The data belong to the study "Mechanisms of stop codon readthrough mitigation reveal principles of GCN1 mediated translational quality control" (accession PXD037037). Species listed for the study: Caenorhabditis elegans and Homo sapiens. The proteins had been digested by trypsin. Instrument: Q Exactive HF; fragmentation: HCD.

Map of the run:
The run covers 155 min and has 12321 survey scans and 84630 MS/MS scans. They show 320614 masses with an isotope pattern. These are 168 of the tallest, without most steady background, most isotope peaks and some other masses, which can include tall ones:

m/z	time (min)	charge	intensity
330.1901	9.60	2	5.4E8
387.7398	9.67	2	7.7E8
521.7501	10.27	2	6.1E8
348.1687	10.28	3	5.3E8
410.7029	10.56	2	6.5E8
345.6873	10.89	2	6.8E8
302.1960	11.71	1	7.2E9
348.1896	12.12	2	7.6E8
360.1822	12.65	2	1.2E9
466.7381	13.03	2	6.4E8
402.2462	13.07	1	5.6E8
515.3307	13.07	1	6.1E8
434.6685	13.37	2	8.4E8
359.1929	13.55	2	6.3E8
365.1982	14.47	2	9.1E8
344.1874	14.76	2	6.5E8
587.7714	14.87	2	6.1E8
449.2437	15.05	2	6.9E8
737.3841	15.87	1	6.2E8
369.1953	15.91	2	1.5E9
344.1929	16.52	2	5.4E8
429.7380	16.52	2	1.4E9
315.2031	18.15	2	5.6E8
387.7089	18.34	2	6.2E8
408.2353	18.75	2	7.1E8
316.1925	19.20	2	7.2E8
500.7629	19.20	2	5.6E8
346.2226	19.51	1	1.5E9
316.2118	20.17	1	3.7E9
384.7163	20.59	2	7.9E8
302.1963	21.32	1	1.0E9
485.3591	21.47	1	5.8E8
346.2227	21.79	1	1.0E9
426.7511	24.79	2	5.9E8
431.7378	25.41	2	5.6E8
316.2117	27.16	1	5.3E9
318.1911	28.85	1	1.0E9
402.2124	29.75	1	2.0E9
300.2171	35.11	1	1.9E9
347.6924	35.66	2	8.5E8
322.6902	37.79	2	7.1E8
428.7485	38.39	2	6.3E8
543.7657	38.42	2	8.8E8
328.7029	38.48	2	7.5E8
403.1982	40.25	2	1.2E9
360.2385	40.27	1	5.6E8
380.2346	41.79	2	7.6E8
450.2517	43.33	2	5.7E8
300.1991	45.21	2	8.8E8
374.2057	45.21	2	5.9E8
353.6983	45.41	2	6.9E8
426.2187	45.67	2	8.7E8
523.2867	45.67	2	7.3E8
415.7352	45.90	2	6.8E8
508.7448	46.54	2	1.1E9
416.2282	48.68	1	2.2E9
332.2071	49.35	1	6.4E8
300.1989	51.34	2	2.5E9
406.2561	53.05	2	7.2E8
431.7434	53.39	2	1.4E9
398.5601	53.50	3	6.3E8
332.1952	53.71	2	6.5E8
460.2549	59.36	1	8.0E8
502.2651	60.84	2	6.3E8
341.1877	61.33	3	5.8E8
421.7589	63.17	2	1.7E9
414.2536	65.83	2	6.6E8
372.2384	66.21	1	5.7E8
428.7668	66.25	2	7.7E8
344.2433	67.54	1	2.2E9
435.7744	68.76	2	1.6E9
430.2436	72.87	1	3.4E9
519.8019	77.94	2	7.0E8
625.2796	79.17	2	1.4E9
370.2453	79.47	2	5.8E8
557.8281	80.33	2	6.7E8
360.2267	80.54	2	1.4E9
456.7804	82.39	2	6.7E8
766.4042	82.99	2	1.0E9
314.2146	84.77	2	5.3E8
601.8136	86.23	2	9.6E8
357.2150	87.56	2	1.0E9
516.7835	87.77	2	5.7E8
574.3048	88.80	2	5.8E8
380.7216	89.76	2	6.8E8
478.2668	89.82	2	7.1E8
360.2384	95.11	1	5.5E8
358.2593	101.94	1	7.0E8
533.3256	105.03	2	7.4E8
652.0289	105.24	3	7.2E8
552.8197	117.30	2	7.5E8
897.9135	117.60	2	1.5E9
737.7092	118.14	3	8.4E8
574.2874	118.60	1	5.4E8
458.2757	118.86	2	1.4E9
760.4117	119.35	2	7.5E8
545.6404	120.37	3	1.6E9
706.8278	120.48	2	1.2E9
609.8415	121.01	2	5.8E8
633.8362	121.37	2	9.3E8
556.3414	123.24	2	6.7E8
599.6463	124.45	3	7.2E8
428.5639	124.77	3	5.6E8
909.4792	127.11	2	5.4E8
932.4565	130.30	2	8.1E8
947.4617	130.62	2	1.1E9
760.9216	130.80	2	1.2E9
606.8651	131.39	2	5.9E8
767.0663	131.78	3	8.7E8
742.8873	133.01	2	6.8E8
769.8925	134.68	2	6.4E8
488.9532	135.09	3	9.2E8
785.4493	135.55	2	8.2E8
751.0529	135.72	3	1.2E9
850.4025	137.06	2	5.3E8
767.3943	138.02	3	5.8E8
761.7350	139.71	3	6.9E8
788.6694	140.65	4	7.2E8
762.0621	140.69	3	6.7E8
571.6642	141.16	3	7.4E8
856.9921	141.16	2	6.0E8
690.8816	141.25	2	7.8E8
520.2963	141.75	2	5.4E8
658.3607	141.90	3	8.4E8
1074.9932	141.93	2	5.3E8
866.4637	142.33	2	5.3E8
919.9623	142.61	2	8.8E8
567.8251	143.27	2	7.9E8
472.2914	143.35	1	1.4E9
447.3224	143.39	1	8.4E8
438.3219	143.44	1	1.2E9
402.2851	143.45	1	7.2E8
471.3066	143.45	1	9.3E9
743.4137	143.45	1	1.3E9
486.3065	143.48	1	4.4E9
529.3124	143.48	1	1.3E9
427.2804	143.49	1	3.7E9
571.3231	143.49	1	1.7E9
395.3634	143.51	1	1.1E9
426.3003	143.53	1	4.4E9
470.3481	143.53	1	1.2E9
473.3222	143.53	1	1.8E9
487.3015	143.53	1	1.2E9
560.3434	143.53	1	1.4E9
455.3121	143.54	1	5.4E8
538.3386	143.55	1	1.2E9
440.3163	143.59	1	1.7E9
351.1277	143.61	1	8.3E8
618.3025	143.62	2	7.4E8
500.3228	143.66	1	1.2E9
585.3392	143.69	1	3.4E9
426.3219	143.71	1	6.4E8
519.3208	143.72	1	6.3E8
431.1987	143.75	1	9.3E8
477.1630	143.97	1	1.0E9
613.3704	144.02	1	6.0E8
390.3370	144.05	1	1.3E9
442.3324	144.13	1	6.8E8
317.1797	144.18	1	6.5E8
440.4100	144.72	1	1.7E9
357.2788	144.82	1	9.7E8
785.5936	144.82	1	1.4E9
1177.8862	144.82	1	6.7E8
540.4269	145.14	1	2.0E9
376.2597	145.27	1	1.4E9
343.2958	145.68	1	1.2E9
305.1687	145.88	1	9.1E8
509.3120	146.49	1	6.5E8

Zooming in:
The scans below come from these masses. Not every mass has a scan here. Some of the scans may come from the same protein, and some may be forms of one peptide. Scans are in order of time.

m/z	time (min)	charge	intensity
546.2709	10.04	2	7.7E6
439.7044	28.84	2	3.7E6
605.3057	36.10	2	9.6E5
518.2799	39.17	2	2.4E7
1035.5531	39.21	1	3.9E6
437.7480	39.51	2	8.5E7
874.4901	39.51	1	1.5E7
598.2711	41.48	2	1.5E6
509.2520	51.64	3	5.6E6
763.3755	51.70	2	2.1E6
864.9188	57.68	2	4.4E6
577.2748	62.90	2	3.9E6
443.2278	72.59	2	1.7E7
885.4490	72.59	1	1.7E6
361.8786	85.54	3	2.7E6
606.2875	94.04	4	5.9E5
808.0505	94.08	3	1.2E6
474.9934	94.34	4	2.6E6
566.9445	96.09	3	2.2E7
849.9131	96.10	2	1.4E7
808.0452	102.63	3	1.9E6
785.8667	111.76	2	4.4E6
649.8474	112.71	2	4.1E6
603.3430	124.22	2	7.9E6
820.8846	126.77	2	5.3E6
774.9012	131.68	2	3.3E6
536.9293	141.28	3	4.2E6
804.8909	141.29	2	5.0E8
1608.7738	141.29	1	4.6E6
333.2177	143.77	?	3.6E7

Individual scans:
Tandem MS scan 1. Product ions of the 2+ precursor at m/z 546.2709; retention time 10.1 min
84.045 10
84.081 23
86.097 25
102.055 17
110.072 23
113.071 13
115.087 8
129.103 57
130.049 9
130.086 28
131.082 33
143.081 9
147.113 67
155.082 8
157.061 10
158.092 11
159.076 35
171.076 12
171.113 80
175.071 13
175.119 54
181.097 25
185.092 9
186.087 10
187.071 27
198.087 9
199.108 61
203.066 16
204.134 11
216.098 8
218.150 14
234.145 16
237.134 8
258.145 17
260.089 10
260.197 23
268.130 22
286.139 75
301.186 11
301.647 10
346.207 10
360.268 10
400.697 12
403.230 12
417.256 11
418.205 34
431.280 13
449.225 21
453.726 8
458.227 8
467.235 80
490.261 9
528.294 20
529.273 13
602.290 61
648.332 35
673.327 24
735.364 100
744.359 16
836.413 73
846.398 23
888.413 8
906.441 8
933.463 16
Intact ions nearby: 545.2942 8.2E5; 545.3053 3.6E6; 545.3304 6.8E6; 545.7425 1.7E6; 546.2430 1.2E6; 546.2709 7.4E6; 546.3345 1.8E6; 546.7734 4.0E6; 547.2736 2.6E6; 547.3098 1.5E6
Best match: ASPTSTGSGGAAK - 0.99
Matched peaks:
imm. K-NH3	84.081
y1-H2O	129.103
y1-NH3	130.086
a2	131.082
y1	147.113
b2	159.076
internal GGA	186.087
y2	218.150
internal SPT-H2O	268.130
internal SPT	286.139
y4	346.207
y5	403.230
y11-H2O 2+	458.227
y11 2+	467.235
y6	490.261
y7-H2O	529.273
y8	648.332
y9	735.364
y10	836.413
y11	933.463

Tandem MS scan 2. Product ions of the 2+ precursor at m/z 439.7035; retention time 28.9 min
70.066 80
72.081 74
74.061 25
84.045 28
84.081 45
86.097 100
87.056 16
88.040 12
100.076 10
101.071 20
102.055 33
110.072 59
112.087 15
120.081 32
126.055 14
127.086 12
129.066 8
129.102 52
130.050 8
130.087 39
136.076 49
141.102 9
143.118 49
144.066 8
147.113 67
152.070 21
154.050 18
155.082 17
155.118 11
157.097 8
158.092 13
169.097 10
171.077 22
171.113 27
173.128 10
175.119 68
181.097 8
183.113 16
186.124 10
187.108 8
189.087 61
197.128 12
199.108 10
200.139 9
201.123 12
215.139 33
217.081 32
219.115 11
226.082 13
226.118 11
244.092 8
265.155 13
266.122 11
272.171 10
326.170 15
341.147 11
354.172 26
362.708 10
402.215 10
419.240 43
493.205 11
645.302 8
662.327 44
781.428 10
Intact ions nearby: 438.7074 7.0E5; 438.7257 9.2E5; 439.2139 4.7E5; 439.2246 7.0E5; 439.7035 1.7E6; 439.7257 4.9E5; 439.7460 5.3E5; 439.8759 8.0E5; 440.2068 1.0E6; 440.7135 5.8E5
Best match: SENEPFR - 0.85
Matched peaks:
imm. P	70.066
imm. E-H2O	84.045
imm. N	87.056
imm. E	102.055
imm. R-NH3	112.087
imm. F	120.081
y1-NH3	158.092
y1	175.119
a2	189.087
b2	217.081
internal NEP	341.147
y3-NH3	402.215
y3	419.240
y5-NH3	645.302
y5	662.327

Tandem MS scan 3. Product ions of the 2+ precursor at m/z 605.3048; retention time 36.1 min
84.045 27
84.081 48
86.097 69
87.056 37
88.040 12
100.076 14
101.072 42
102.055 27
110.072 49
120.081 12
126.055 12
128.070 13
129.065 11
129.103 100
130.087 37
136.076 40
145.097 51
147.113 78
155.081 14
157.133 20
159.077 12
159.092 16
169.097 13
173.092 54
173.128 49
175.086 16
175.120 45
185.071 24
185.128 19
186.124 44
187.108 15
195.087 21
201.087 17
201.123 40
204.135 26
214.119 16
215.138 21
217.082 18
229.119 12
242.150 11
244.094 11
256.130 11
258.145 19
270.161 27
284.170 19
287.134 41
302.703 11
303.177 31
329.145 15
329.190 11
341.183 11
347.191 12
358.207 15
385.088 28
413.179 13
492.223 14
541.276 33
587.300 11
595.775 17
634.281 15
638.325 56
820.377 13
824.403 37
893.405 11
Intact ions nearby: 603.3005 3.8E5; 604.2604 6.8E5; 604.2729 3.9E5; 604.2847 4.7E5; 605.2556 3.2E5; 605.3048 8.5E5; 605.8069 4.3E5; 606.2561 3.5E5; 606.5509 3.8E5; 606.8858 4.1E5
Best match: TANVWPEQHK - 0.99
Matched peaks:
imm. E-H2O	84.045
imm. K-NH3	84.081
imm. N	87.056
imm. Q	101.072
imm. E	102.055
imm. H	110.072
y1-H2O	129.103
y1-NH3	130.087
a2	145.097
y1	147.113
b2-H2O	155.081
imm. W	159.092
b2	173.092
y2	284.170
b3	287.134
internal WPE	413.179
internal PEQH	492.223
y4	541.276
y5	638.325
y6	824.403

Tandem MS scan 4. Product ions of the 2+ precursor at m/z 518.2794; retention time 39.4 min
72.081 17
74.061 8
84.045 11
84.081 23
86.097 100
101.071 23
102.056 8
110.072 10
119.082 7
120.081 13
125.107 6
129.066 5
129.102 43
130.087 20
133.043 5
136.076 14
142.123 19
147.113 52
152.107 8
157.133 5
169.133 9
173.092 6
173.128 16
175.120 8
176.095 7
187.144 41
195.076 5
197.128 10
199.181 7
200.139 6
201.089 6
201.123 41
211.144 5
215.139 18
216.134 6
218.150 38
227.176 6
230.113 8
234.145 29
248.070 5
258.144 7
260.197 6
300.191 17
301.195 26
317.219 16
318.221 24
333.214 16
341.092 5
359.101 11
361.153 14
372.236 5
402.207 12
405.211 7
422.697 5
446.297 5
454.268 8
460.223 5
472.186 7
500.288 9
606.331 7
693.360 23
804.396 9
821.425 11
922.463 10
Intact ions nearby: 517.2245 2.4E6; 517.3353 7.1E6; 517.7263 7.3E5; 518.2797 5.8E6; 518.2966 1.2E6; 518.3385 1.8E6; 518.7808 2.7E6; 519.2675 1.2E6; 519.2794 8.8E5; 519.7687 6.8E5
Best match: LTQSC[Carbamidomethyl]LVSK - 0.99
Matched peaks:
imm. V	72.081
imm. T	74.061
imm. Q-NH3	84.045
imm. K-NH3	84.081
imm. L/I	86.097
imm. Q	101.071
y1-H2O	129.102
y1-NH3	130.087
imm. C(cam)	133.043
y1	147.113
a2	187.144
b2-H2O	197.128
b2	215.139
y2-H2O	216.134
internal TQ	230.113
y2	234.145
internal SC[Carbamidomethyl]	248.070
internal LVS	300.191
y3	333.214
internal SC[Carbamidomethyl]L	361.153
y7-H2O 2+	402.207
y4	446.297
internal SC[Carbamidomethyl]LV	460.223
y5	606.331
y6	693.360
y7-NH3	804.396
y7	821.425
y8	922.463

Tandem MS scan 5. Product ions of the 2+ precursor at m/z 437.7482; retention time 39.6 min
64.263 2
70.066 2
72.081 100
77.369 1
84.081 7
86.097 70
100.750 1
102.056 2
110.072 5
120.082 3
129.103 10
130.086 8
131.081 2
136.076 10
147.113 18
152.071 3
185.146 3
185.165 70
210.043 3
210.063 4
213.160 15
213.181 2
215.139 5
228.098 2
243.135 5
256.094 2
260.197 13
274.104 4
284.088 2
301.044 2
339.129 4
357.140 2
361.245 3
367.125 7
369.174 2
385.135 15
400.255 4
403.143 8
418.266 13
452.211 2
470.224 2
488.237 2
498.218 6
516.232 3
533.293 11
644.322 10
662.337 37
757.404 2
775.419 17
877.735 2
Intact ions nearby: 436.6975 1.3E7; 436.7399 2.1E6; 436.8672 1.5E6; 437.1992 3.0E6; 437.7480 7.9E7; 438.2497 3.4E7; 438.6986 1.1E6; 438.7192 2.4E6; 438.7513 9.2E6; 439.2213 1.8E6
Best match: VLEDGTIK - 0.99
Matched peaks:
imm. V	72.081
imm. K-NH3	84.081
imm. L/I	86.097
imm. E	102.056
y1-H2O	129.103
y1-NH3	130.086
y1	147.113
a2	185.165
b2	213.160
internal TI	215.139
internal LE	243.135
internal DGT-H2O	256.094
y2	260.197
internal DGT	274.104
y3	361.245
y4-H2O	400.255
internal EDGT	403.143
y4	418.266
y5	533.293
y6-H2O	644.322
y6	662.337
y7-H2O	757.404
y7	775.419

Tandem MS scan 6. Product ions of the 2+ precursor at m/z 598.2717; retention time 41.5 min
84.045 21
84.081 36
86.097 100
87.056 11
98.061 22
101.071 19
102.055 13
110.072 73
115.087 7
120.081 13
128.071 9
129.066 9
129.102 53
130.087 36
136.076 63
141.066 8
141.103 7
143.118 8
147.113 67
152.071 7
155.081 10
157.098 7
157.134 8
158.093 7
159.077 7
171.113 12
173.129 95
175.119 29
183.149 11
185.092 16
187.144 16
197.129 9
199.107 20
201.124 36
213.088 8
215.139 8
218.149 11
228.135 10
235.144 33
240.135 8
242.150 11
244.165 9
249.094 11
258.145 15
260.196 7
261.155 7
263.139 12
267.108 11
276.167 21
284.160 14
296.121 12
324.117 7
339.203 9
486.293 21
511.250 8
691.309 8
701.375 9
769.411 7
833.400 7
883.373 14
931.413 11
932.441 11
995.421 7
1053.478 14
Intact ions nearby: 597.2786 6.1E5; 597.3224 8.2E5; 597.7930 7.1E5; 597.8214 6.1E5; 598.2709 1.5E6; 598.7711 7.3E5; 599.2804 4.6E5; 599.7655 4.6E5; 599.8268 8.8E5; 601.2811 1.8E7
Best match: SLSSYM[Oxidation]YSNK - 0.90
Matched peaks:
imm. K-NH3	84.081
imm. L/I	86.097
imm. N	87.056
y1-H2O	129.102
y1-NH3	130.087
imm. Y	136.076
y1	147.113
a2	173.129
b2	201.124
y2	261.155
y4	511.250
y8-CH4SO	931.413
y8	995.421

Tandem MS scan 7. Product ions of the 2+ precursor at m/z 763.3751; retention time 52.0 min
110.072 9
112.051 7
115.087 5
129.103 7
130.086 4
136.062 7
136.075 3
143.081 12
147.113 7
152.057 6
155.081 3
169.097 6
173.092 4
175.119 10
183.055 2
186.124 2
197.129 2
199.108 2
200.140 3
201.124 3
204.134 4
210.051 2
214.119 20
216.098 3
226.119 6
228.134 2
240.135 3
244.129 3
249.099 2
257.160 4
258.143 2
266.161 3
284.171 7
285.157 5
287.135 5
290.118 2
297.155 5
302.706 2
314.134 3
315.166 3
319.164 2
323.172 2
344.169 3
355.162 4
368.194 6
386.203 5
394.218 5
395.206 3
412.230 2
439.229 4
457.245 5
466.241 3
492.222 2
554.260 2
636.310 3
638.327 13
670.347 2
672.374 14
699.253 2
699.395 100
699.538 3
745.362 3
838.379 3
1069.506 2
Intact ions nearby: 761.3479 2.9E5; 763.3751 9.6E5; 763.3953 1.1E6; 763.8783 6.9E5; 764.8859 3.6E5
Relative to scan 3, this peptide measures about 316.14 Da heavier. Recurring here: scan 3's y1, y2 and y5.
Best match: AAAATANVW[Dioxidation]PEQHK - 0.90
Matched peaks:
imm. H	110.072
a2	115.087
y1-H2O	129.103
y1-NH3	130.086
b2	143.081
y1	147.113
a3	186.124
b3	214.119
internal AAT-H2O	226.119
internal AAT	244.129
a4	257.160
y2-H2O	266.161
y2	284.171
b4	285.157
internal TAN	287.135
internal AAAT	315.166
internal PEQ	355.162
b5-H2O	368.194
b5	386.203
y3-H2O	394.218
y3-NH3	395.206
y3	412.230
b6-H2O	439.229
b6	457.245
internal PEQH	492.222
b7-NH3	554.260
y5	638.327
b8	670.347
y6-H2O	838.379
y8	1069.506

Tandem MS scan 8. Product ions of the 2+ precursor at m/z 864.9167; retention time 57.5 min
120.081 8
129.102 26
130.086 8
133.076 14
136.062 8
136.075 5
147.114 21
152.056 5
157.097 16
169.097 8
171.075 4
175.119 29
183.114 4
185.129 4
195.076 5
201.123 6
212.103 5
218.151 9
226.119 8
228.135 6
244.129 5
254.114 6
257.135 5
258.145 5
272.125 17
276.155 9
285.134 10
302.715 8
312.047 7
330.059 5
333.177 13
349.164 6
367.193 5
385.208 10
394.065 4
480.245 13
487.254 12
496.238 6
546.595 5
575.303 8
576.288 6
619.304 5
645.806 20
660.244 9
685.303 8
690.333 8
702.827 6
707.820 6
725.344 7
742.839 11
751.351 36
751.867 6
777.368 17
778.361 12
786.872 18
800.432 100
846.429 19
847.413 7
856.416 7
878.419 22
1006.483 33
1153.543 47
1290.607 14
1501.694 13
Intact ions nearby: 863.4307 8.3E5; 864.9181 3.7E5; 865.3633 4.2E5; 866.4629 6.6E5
Best match: GVAPNHFQTSAGNC[Carbamidomethyl]LR - 0.99
Matched peaks:
imm. F	120.081
a2	129.102
b2	157.097
internal AP	169.097
y1	175.119
internal PN	212.103
b3	228.135
internal HF	285.134
internal PNH	349.164
b6	576.288
y5	619.304
y11 2+	645.806
y6	690.333
y12 2+	702.827
y13-NH3 2+	742.839
y13 2+	751.351
y7	777.368
y14-NH3 2+	778.361
y14 2+	786.872
precursor-NH3 2+	856.416
y8	878.419
y9	1006.483
y10	1153.543
y11	1290.607
y13	1501.694

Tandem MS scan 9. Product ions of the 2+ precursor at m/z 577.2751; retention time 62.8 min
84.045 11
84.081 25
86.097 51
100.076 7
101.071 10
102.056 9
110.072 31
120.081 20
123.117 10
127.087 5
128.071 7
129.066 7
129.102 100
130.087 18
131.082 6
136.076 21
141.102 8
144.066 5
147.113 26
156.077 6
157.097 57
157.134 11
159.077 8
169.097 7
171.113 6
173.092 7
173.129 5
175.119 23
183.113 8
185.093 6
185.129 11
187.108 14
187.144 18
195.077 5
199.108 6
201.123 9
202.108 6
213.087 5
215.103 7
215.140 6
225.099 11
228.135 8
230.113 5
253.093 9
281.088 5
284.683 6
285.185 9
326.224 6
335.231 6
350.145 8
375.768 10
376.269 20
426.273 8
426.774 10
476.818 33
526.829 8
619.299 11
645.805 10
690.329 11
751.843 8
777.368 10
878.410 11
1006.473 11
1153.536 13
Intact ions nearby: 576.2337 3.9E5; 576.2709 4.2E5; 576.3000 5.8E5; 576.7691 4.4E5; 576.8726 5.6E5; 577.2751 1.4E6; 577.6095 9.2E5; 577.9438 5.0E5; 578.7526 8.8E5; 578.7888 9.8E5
Compared with scan 8, this peptide measures about 575.28 Da lighter. The peaks in common include scan 8's y1, y5, y6, y7, y8 and y9.
Best match: FQTSAGNC[Carbamidomethyl]LR - 0.90
Matched peaks:
imm. Q-NH3	84.045
imm. L/I	86.097
imm. Q	101.071
imm. F	120.081
y1	175.119
y5	619.299
y6	690.329
y7	777.368
y8	878.410
y9	1006.473
precursor	1153.536

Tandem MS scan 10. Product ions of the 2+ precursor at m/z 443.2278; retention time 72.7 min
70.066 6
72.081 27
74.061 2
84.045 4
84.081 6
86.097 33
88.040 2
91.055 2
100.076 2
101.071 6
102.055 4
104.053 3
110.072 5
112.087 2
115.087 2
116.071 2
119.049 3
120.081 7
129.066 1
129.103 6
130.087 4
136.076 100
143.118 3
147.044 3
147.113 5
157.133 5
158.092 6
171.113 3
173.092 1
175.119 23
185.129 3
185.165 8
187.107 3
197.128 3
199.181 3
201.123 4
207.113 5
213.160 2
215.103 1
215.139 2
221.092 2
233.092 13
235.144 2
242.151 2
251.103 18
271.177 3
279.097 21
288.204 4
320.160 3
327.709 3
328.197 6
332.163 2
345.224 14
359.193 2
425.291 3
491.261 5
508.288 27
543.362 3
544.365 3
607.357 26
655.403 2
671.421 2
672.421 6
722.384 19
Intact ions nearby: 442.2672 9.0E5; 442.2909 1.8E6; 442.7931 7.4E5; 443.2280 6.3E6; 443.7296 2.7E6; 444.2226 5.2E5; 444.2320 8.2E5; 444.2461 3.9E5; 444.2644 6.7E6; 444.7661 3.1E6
Best match: YDVYGLR - 0.99
Matched peaks:
imm. V	72.081
imm. L/I	86.097
imm. D	88.040
imm. R-NH3	112.087
imm. Y	136.076
internal GL-CO	143.118
y1-NH3	158.092
internal GL	171.113
y1	175.119
internal DV-CO	187.107
internal DV	215.103
internal YG	221.092
a2	251.103
y2-NH3	271.177
b2	279.097
y2	288.204
internal VYG	320.160
y3-NH3	328.197
y3	345.224
y4-NH3	491.261
y4	508.288
y5	607.357
y6	722.384

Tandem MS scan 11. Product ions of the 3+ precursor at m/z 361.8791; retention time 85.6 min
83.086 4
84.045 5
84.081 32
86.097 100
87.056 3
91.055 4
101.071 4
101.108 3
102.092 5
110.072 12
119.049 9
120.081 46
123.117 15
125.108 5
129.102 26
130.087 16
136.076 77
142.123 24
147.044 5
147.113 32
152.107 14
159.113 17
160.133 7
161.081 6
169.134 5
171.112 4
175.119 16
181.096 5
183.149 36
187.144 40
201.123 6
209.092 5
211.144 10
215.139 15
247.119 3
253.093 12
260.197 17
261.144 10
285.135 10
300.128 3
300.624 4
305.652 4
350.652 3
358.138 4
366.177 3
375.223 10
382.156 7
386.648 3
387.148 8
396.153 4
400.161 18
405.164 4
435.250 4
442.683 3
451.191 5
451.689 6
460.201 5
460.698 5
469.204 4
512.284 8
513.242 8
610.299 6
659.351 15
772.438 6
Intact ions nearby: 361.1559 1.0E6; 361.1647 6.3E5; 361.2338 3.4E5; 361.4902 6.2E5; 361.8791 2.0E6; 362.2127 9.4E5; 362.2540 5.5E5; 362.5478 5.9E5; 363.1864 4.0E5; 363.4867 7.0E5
Best match: LTPIFHDLK - 0.99
Matched peaks:
imm. K-NH3	84.081
imm. L/I	86.097
imm. K	101.108
imm. H	110.072
imm. F	120.081
y1-H2O	129.102
y1-NH3	130.087
y1	147.113
a2	187.144
b2	215.139
y2	260.197
internal HDL	366.177
y3	375.223
internal FHD	400.161
y7 2+	435.250
y4	512.284
internal IFHD	513.242
internal PIFHD	610.299
y5	659.351
y6	772.438

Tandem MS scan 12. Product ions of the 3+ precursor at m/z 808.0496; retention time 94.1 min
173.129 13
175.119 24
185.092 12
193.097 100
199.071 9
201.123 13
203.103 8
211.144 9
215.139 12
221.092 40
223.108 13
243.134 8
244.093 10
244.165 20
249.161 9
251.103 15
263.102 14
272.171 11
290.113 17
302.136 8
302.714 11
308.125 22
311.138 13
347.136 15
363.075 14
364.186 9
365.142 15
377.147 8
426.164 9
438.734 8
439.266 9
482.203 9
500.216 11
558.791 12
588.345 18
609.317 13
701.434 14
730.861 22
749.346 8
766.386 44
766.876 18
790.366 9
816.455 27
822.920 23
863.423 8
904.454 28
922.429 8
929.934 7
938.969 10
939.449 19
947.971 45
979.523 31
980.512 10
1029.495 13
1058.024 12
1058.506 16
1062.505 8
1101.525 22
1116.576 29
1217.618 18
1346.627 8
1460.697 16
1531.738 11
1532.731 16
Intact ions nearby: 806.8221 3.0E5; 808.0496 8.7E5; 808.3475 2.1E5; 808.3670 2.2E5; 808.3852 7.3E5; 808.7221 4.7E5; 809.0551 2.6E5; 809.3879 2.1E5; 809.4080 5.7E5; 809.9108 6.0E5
Best match: GYSGYSYLANETHYDITSRPK - 0.99
Matched peaks:
a2	193.097
internal IT	215.139
b2	221.092
internal YS-CO	223.108
internal NE	244.093
y2	244.165
internal YS	251.103
b3-H2O	290.113
b3	308.125
b4-H2O	347.136
internal SYL	364.186
b4	365.142
y9 2+	558.791
y5	588.345
y10 2+	609.317
y6	701.434
y12 2+	730.861
y13 2+	766.386
y7	816.455
y14 2+	822.920
y15 2+	904.454
y16-H2O 2+	938.969
y16-NH3 2+	939.449
y16 2+	947.971
y8	979.523
y17 2+	1029.495
y18 2+	1058.024
y19 2+	1101.525
y9	1116.576
y10	1217.618
y12	1460.697
y13	1531.738
y13 M+1	1532.731

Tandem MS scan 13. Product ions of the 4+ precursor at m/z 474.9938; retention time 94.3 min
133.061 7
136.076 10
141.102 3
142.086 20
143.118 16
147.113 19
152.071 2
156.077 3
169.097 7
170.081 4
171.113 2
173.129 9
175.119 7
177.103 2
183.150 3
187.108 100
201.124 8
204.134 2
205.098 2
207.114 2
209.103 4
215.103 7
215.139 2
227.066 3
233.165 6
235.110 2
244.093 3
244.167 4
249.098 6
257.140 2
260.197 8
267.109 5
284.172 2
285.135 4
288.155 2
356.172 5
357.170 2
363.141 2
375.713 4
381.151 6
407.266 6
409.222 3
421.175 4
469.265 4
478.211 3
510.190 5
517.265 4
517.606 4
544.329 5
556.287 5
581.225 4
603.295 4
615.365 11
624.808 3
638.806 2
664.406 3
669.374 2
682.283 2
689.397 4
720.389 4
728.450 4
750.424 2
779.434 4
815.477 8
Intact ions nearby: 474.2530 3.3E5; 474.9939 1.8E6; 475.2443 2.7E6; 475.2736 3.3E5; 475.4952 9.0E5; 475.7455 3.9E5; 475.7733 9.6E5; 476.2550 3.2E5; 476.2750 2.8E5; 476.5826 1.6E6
Best match: DVDQHEATK[Carboxymethyl]SIAHFLK - 0.70
Matched peaks:
y1	147.113
internal SI-CO	173.129
a2	187.108
internal SI	201.124
y3 2+	204.134
internal AH	209.103
b2	215.103
internal DQ	244.093
internal HE-H2O	249.098
internal HF-CO	257.140
y2	260.197
internal HE	267.109
internal HF	285.135
internal TK[Carboxymethyl]	288.155
internal AHF	356.172
internal DQH	381.151
y3	407.266
internal SIAH	409.222
y4	544.329
y5	615.365
y12 2+	720.389
y6	728.450
y7	815.477

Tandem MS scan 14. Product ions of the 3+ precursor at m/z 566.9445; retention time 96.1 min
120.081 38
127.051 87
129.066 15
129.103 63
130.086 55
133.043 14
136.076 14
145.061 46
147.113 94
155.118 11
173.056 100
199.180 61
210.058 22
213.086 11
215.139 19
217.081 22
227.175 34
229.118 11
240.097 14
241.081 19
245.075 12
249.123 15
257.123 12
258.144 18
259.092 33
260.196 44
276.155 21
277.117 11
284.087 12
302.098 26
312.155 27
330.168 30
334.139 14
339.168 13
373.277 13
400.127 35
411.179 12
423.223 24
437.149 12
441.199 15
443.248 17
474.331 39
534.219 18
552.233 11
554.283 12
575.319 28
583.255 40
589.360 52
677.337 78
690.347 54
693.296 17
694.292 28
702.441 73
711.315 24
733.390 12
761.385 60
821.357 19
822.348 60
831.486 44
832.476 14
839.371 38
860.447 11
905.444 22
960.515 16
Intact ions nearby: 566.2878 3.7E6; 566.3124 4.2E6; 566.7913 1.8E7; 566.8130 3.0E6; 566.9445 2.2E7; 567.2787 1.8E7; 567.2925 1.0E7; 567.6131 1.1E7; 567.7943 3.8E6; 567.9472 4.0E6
Best match: KVEFADAVQQC[Carbamidomethyl]FEK - 0.99
Matched peaks:
imm. F	120.081
y1-H2O	129.103
y1-NH3	130.086
imm. C(cam)	133.043
y1	147.113
y2-H2O	258.144
y2	276.155
internal FAD	334.139
y6-H2O 2+	411.179
y3	423.223
internal C[Carbamidomethyl]FE	437.149
b5	575.319
y4	583.255
b6	690.347
y5-H2O	693.296
y5-NH3	694.292
y5	711.315
a7	733.390
b7	761.385
y6-H2O	821.357
y6-NH3	822.348
y6	839.371
b8	860.447

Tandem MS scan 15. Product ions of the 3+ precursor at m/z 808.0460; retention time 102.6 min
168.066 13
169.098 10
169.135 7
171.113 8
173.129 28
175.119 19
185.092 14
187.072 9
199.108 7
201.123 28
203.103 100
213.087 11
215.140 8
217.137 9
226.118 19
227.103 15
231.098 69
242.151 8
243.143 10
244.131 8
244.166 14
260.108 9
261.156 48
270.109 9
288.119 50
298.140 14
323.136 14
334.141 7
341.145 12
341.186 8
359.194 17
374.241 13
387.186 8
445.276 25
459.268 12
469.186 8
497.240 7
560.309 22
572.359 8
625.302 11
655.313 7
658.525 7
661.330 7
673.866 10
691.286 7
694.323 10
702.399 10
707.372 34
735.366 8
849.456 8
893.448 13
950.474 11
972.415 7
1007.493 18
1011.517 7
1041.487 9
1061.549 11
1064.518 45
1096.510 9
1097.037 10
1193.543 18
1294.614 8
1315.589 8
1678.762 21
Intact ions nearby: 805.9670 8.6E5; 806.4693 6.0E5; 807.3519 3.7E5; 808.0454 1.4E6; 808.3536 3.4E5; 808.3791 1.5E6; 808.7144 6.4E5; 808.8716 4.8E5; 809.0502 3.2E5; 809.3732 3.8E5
Best match: TEGVDNKPEASTEGGGWFDAINK - 0.99
Matched peaks:
internal EG	187.072
internal PE-CO	199.108
a2	203.103
b2-H2O	213.087
internal PE	227.103
b2	231.098
y2-H2O	243.143
y2-NH3	244.131
y2	261.156
b3-H2O	270.109
b3	288.119
internal PEA	298.140
internal FDA	334.141
a4	359.194
y3	374.241
b4	387.186
y4	445.276
y5	560.309
y6	707.372
y7	893.448
y8	950.474
y9	1007.493
b10	1041.487
y10	1064.518
y21 2+	1096.510
y11	1193.543
y12	1294.614
y16	1678.762

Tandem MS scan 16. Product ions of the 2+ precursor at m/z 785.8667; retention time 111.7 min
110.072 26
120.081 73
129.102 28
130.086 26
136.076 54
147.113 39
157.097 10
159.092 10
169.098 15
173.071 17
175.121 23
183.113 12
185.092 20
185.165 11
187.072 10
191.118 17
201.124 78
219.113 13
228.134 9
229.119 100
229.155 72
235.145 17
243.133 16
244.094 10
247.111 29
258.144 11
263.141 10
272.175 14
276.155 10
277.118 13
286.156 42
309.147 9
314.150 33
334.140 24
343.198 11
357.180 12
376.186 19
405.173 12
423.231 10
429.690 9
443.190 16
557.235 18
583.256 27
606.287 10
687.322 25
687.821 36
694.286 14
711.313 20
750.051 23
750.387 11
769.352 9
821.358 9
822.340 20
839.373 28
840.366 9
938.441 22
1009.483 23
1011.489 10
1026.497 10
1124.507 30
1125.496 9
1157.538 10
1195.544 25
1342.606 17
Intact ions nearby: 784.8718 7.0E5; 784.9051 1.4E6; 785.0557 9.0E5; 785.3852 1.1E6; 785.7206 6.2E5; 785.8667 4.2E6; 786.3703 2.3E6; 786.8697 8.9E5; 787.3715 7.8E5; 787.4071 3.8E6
Relative to scan 14, the neutral mass is about 128.09 Da lighter. Recurring here: scan 14's y1, y2, y4, y5 and y6.
Best match: VEFADAVQQC[Carbamidomethyl]FEK - 0.99
Matched peaks:
imm. F	120.081
y1-H2O	129.102
y1-NH3	130.086
y1	147.113
internal AD	187.072
internal FA-CO	191.118
a2	201.124
internal FA	219.113
internal VQ	228.134
b2	229.119
y2-H2O	258.144
y2	276.155
internal EF	277.118
internal FAD	334.140
internal ADAV	357.180
b3	376.186
y4	583.256
y5-NH3	694.286
y5	711.313
y6-H2O	821.358
y6-NH3	822.340
y6	839.373
y7	938.441
y8	1009.483
y9	1124.507
y10	1195.544
y11	1342.606

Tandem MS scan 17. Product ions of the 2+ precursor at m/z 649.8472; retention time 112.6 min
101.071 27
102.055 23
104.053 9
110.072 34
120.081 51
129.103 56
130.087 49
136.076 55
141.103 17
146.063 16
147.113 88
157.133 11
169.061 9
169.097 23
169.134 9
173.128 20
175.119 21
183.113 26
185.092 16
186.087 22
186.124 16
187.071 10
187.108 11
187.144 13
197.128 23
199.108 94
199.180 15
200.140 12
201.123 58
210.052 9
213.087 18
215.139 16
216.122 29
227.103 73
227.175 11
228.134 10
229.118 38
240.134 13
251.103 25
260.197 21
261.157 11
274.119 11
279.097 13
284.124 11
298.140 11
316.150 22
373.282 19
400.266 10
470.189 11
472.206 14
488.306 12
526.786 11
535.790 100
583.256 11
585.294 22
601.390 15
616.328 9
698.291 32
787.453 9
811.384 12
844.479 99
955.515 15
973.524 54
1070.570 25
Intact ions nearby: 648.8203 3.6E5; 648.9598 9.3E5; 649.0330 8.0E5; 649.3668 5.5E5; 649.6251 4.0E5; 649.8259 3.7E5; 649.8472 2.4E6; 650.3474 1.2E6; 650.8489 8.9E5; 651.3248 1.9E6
Best match: LDPEGGELDLIK - 0.99
Matched peaks:
imm. E	102.055
y1-H2O	129.103
y1-NH3	130.087
y1	147.113
a2	201.123
b2	229.118
y2	260.197
internal PEG	284.124
y3	373.282
internal PEGGE	470.189
y4	488.306
y10-H2O 2+	526.786
y10 2+	535.790
y5	601.390
b7	698.291
y7	787.453
b8	811.384
y8	844.479
y9-H2O	955.515
y9	973.524
y10	1070.570

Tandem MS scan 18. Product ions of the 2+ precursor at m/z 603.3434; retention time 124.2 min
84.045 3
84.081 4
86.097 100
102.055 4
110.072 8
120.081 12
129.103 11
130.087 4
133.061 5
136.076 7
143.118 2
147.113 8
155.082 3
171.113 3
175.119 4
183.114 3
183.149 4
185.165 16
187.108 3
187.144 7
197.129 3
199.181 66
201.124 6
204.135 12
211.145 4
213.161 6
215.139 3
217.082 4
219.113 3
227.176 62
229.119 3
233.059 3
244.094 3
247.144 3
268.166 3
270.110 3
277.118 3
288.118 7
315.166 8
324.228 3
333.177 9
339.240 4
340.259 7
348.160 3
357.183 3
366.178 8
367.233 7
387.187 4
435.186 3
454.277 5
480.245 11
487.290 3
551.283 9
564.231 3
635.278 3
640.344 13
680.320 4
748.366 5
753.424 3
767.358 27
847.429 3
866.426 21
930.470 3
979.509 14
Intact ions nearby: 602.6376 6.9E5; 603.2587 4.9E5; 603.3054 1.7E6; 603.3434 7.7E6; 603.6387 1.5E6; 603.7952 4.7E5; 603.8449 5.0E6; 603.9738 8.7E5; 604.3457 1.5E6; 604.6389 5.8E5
Best match: LLIVSEAFEGK - 0.99
Matched peaks:
imm. E-H2O	84.045
imm. K-NH3	84.081
imm. L/I	86.097
imm. E	102.055
imm. F	120.081
y1-H2O	129.103
y1-NH3	130.087
y1	147.113
internal IV-CO	185.165
y2-NH3	187.108
a2	199.181
y2	204.135
internal IV	213.161
internal SE	217.082
internal AF	219.113
b2	227.176
internal SEA-H2O	270.110
internal FE	277.118
internal SEA	288.118
y3-H2O	315.166
y3	333.177
b3	340.259
internal VSEA	387.187
internal SEAF	435.186
y4	480.245
y5	551.283
y6	680.320
y7	767.358
y8	866.426
y9	979.509

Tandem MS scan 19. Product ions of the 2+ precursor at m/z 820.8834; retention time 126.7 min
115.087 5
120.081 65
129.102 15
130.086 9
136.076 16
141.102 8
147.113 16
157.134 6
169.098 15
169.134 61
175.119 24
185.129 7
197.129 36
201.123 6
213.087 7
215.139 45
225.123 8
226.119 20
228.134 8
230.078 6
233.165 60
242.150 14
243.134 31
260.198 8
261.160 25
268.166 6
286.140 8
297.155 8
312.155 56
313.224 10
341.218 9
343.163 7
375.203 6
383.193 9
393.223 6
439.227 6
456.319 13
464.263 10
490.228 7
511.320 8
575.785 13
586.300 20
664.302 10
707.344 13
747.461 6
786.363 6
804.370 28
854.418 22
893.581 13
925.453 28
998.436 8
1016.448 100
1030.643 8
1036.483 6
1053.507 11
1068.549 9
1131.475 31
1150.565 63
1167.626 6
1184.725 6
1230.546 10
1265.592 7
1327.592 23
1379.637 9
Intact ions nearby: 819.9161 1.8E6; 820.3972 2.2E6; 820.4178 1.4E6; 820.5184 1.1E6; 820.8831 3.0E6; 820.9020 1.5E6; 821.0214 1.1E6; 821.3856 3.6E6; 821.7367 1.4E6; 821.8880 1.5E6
Best match: ELAPVDPDW[Dioxidation]FYTR - 0.90
Matched peaks:
imm. F	120.081
imm. Y	136.076
y1	175.119
a2	215.139
b2-H2O	225.123
b2	243.134
internal APV	268.166
internal PVD	312.155
internal APVD	383.193
y3	439.227
y4	586.300
y10 2+	664.302
y5-H2O	786.363
y5	804.370
y7-H2O	998.436
y7	1016.448
y8	1131.475
y9	1230.546
y10	1327.592

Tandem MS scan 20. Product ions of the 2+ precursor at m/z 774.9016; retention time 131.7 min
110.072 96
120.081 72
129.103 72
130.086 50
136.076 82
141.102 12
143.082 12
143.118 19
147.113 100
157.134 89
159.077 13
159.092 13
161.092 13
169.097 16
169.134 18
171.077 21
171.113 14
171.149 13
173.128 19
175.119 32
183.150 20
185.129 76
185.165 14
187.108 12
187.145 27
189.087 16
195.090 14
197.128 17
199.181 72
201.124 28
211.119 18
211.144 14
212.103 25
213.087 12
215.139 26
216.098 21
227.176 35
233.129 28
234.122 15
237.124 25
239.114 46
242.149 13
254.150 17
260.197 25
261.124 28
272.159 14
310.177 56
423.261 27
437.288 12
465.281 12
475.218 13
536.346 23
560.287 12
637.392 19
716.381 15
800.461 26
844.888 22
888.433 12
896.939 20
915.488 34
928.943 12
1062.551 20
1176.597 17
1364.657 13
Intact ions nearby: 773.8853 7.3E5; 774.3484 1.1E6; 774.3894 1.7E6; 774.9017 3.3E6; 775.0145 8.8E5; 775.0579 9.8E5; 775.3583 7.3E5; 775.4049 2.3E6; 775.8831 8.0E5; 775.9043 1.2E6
Best match: LASTNFDYTLLYK - 0.99
Matched peaks:
imm. F	120.081
y1-H2O	129.103
y1-NH3	130.086
imm. Y	136.076
y1	147.113
a2	157.134
internal AS	159.077
internal ST-CO	161.092
internal ST-H2O	171.077
b2	185.129
internal TL-CO	187.145
internal ST	189.087
internal TL-H2O	197.128
internal LL-CO	199.181
internal TL	215.139
internal TN	216.098
internal LL	227.176
b3-H2O	254.150
b3	272.159
y2	310.177
y3	423.261
y4	536.346
y5	637.392
y6	800.461
y7	915.488
y8	1062.551
y9	1176.597

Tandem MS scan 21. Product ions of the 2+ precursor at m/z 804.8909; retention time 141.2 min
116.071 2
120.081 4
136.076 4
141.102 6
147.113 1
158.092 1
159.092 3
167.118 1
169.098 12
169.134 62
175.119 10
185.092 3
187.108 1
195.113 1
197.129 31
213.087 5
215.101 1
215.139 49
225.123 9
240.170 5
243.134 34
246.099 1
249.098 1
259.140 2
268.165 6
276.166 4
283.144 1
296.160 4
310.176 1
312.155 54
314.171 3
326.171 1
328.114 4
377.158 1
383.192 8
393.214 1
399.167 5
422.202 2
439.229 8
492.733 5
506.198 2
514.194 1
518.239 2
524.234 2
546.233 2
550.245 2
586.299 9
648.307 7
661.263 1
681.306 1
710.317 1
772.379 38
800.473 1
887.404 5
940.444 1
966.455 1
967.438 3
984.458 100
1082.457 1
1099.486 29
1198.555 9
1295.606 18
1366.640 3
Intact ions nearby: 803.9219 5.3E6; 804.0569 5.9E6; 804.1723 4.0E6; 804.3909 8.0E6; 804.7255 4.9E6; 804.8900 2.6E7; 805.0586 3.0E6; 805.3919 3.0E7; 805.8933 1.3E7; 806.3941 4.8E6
Against scan 19, the neutral mass is about 31.99 Da lighter. Shared peaks include that scan's b2, y1, y3 and y4. Moved by the same mass: that scan's y5 to 772.379, y7 to 984.458, y8 to 1099.486, y9 to 1198.555, y10 to 1295.606.
Best match: ELAPVDPDWFYTR - 0.99
Matched peaks:
imm. F	120.081
imm. Y	136.076
internal AP-CO	141.102
y1-NH3	158.092
imm. W	159.092
internal AP	169.098
internal PV-CO	169.134
y1	175.119
internal DP-CO	185.092
internal VD-CO	187.108
internal PV	197.129
internal DP	213.087
internal VD	215.101
a2	215.139
b2-H2O	225.123
b2	243.134
y2-NH3	259.140
internal APV	268.165
y2	276.166
b3-H2O	296.160
internal PVD	312.155
b3	314.171
internal DPD	328.114
internal APVD	383.192
b4-H2O	393.214
internal PDW	399.167
y3-NH3	422.202
y3	439.229
y7 2+	492.733
internal DPDW	514.194
internal PVDPD	524.234
internal PDWF	546.233
y8 2+	550.245
y4	586.299
y10 2+	648.307
internal PVDPDW	710.317
y5	772.379
y6	887.404
y7-H2O	966.455
y7-NH3	967.438
y7	984.458
y8-NH3	1082.457
y8	1099.486
y9	1198.555
y10	1295.606
y11	1366.640

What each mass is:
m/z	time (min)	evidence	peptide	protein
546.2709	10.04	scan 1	ASPTSTGSGGAAK	atg-18
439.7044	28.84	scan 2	SENEPFR	Uncharacterized protein (C9IY21)
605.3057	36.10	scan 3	TANVWPEQHK	F37H8.5
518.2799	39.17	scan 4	LTQSC[Carbamidomethyl]LVSK	F37H8.5
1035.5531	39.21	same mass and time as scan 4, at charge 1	LTQSC[Carbamidomethyl]LVSK	F37H8.5
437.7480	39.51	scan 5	VLEDGTIK	F37H8.5
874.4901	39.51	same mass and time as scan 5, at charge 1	VLEDGTIK	F37H8.5
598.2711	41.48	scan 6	SLSSYM[Oxidation]YSNK	Uncharacterized protein (C9IY21)
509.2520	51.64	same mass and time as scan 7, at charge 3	AAAATANVW[Dioxidation]PEQHK	F37H8.5
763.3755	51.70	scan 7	AAAATANVW[Dioxidation]PEQHK	F37H8.5
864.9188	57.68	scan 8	GVAPNHFQTSAGNC[Carbamidomethyl]LR	rps-19
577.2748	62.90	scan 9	FQTSAGNC[Carbamidomethyl]LR	rps-19
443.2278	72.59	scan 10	YDVYGLR	Uncharacterized protein (C9IY21)
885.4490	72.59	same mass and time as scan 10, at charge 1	YDVYGLR	Uncharacterized protein (C9IY21)
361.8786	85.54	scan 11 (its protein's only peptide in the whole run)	LTPIFHDLK	Uncharacterized protein (Q9TZ88) (rests on one peptide)
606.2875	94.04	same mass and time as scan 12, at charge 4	GYSGYSYLANETHYDITSRPK	Uncharacterized protein (C9IY21)
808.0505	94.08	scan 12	GYSGYSYLANETHYDITSRPK	Uncharacterized protein (C9IY21)
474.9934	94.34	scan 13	DVDQHEATK[Carboxymethyl]SIAHFLK (uncertain)	rps-19, if the peptide is right
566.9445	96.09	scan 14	KVEFADAVQQC[Carbamidomethyl]FEK	F37H8.5
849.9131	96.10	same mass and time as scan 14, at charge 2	KVEFADAVQQC[Carbamidomethyl]FEK	F37H8.5
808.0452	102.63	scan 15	TEGVDNKPEASTEGGGWFDAINK	atg-18
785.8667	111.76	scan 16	VEFADAVQQC[Carbamidomethyl]FEK	F37H8.5
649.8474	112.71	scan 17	LDPEGGELDLIK	atg-18
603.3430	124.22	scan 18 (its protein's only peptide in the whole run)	LLIVSEAFEGK	BolA family protein (Q69ZI6) (rests on one peptide)
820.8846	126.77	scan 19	ELAPVDPDW[Dioxidation]FYTR	rps-19
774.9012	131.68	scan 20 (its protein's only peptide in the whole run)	LASTNFDYTLLYK	ubc-6 (rests on one peptide)
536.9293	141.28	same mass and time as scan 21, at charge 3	ELAPVDPDWFYTR	rps-19
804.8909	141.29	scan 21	ELAPVDPDWFYTR	rps-19
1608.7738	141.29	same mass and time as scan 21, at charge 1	ELAPVDPDWFYTR	rps-19
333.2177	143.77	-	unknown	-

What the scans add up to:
- Scans 1, 15 and 17: 3 peptides of Autophagy-related protein 18 (atg-18, O16466). These scans cover residues 266-288, 350-361 and 374-386 of its 412 residues.
- Scans 2, 6, 10 and 12: 4 peptides of Uncharacterized protein (CELE_ZK1058.9, C9IY21). These scans cover residues 177-183, 185-191 and 241-271 of its 312 residues.
- Scans 3, 4, 5, 7, 14 and 16: 6 peptides of GILT-like protein F37H8.5 (F37H8.5, O17861). These scans cover residues 121-128, 168-181, 191-199 and 208-221 of its 277 residues.
- Scans 8, 9, 19 and 21: 3 peptides of Small ribosomal subunit protein eS19 (rps-19, O18650). These scans cover residues 45-57 and 86-101 of its 146 residues. Scan 13 may belong here too.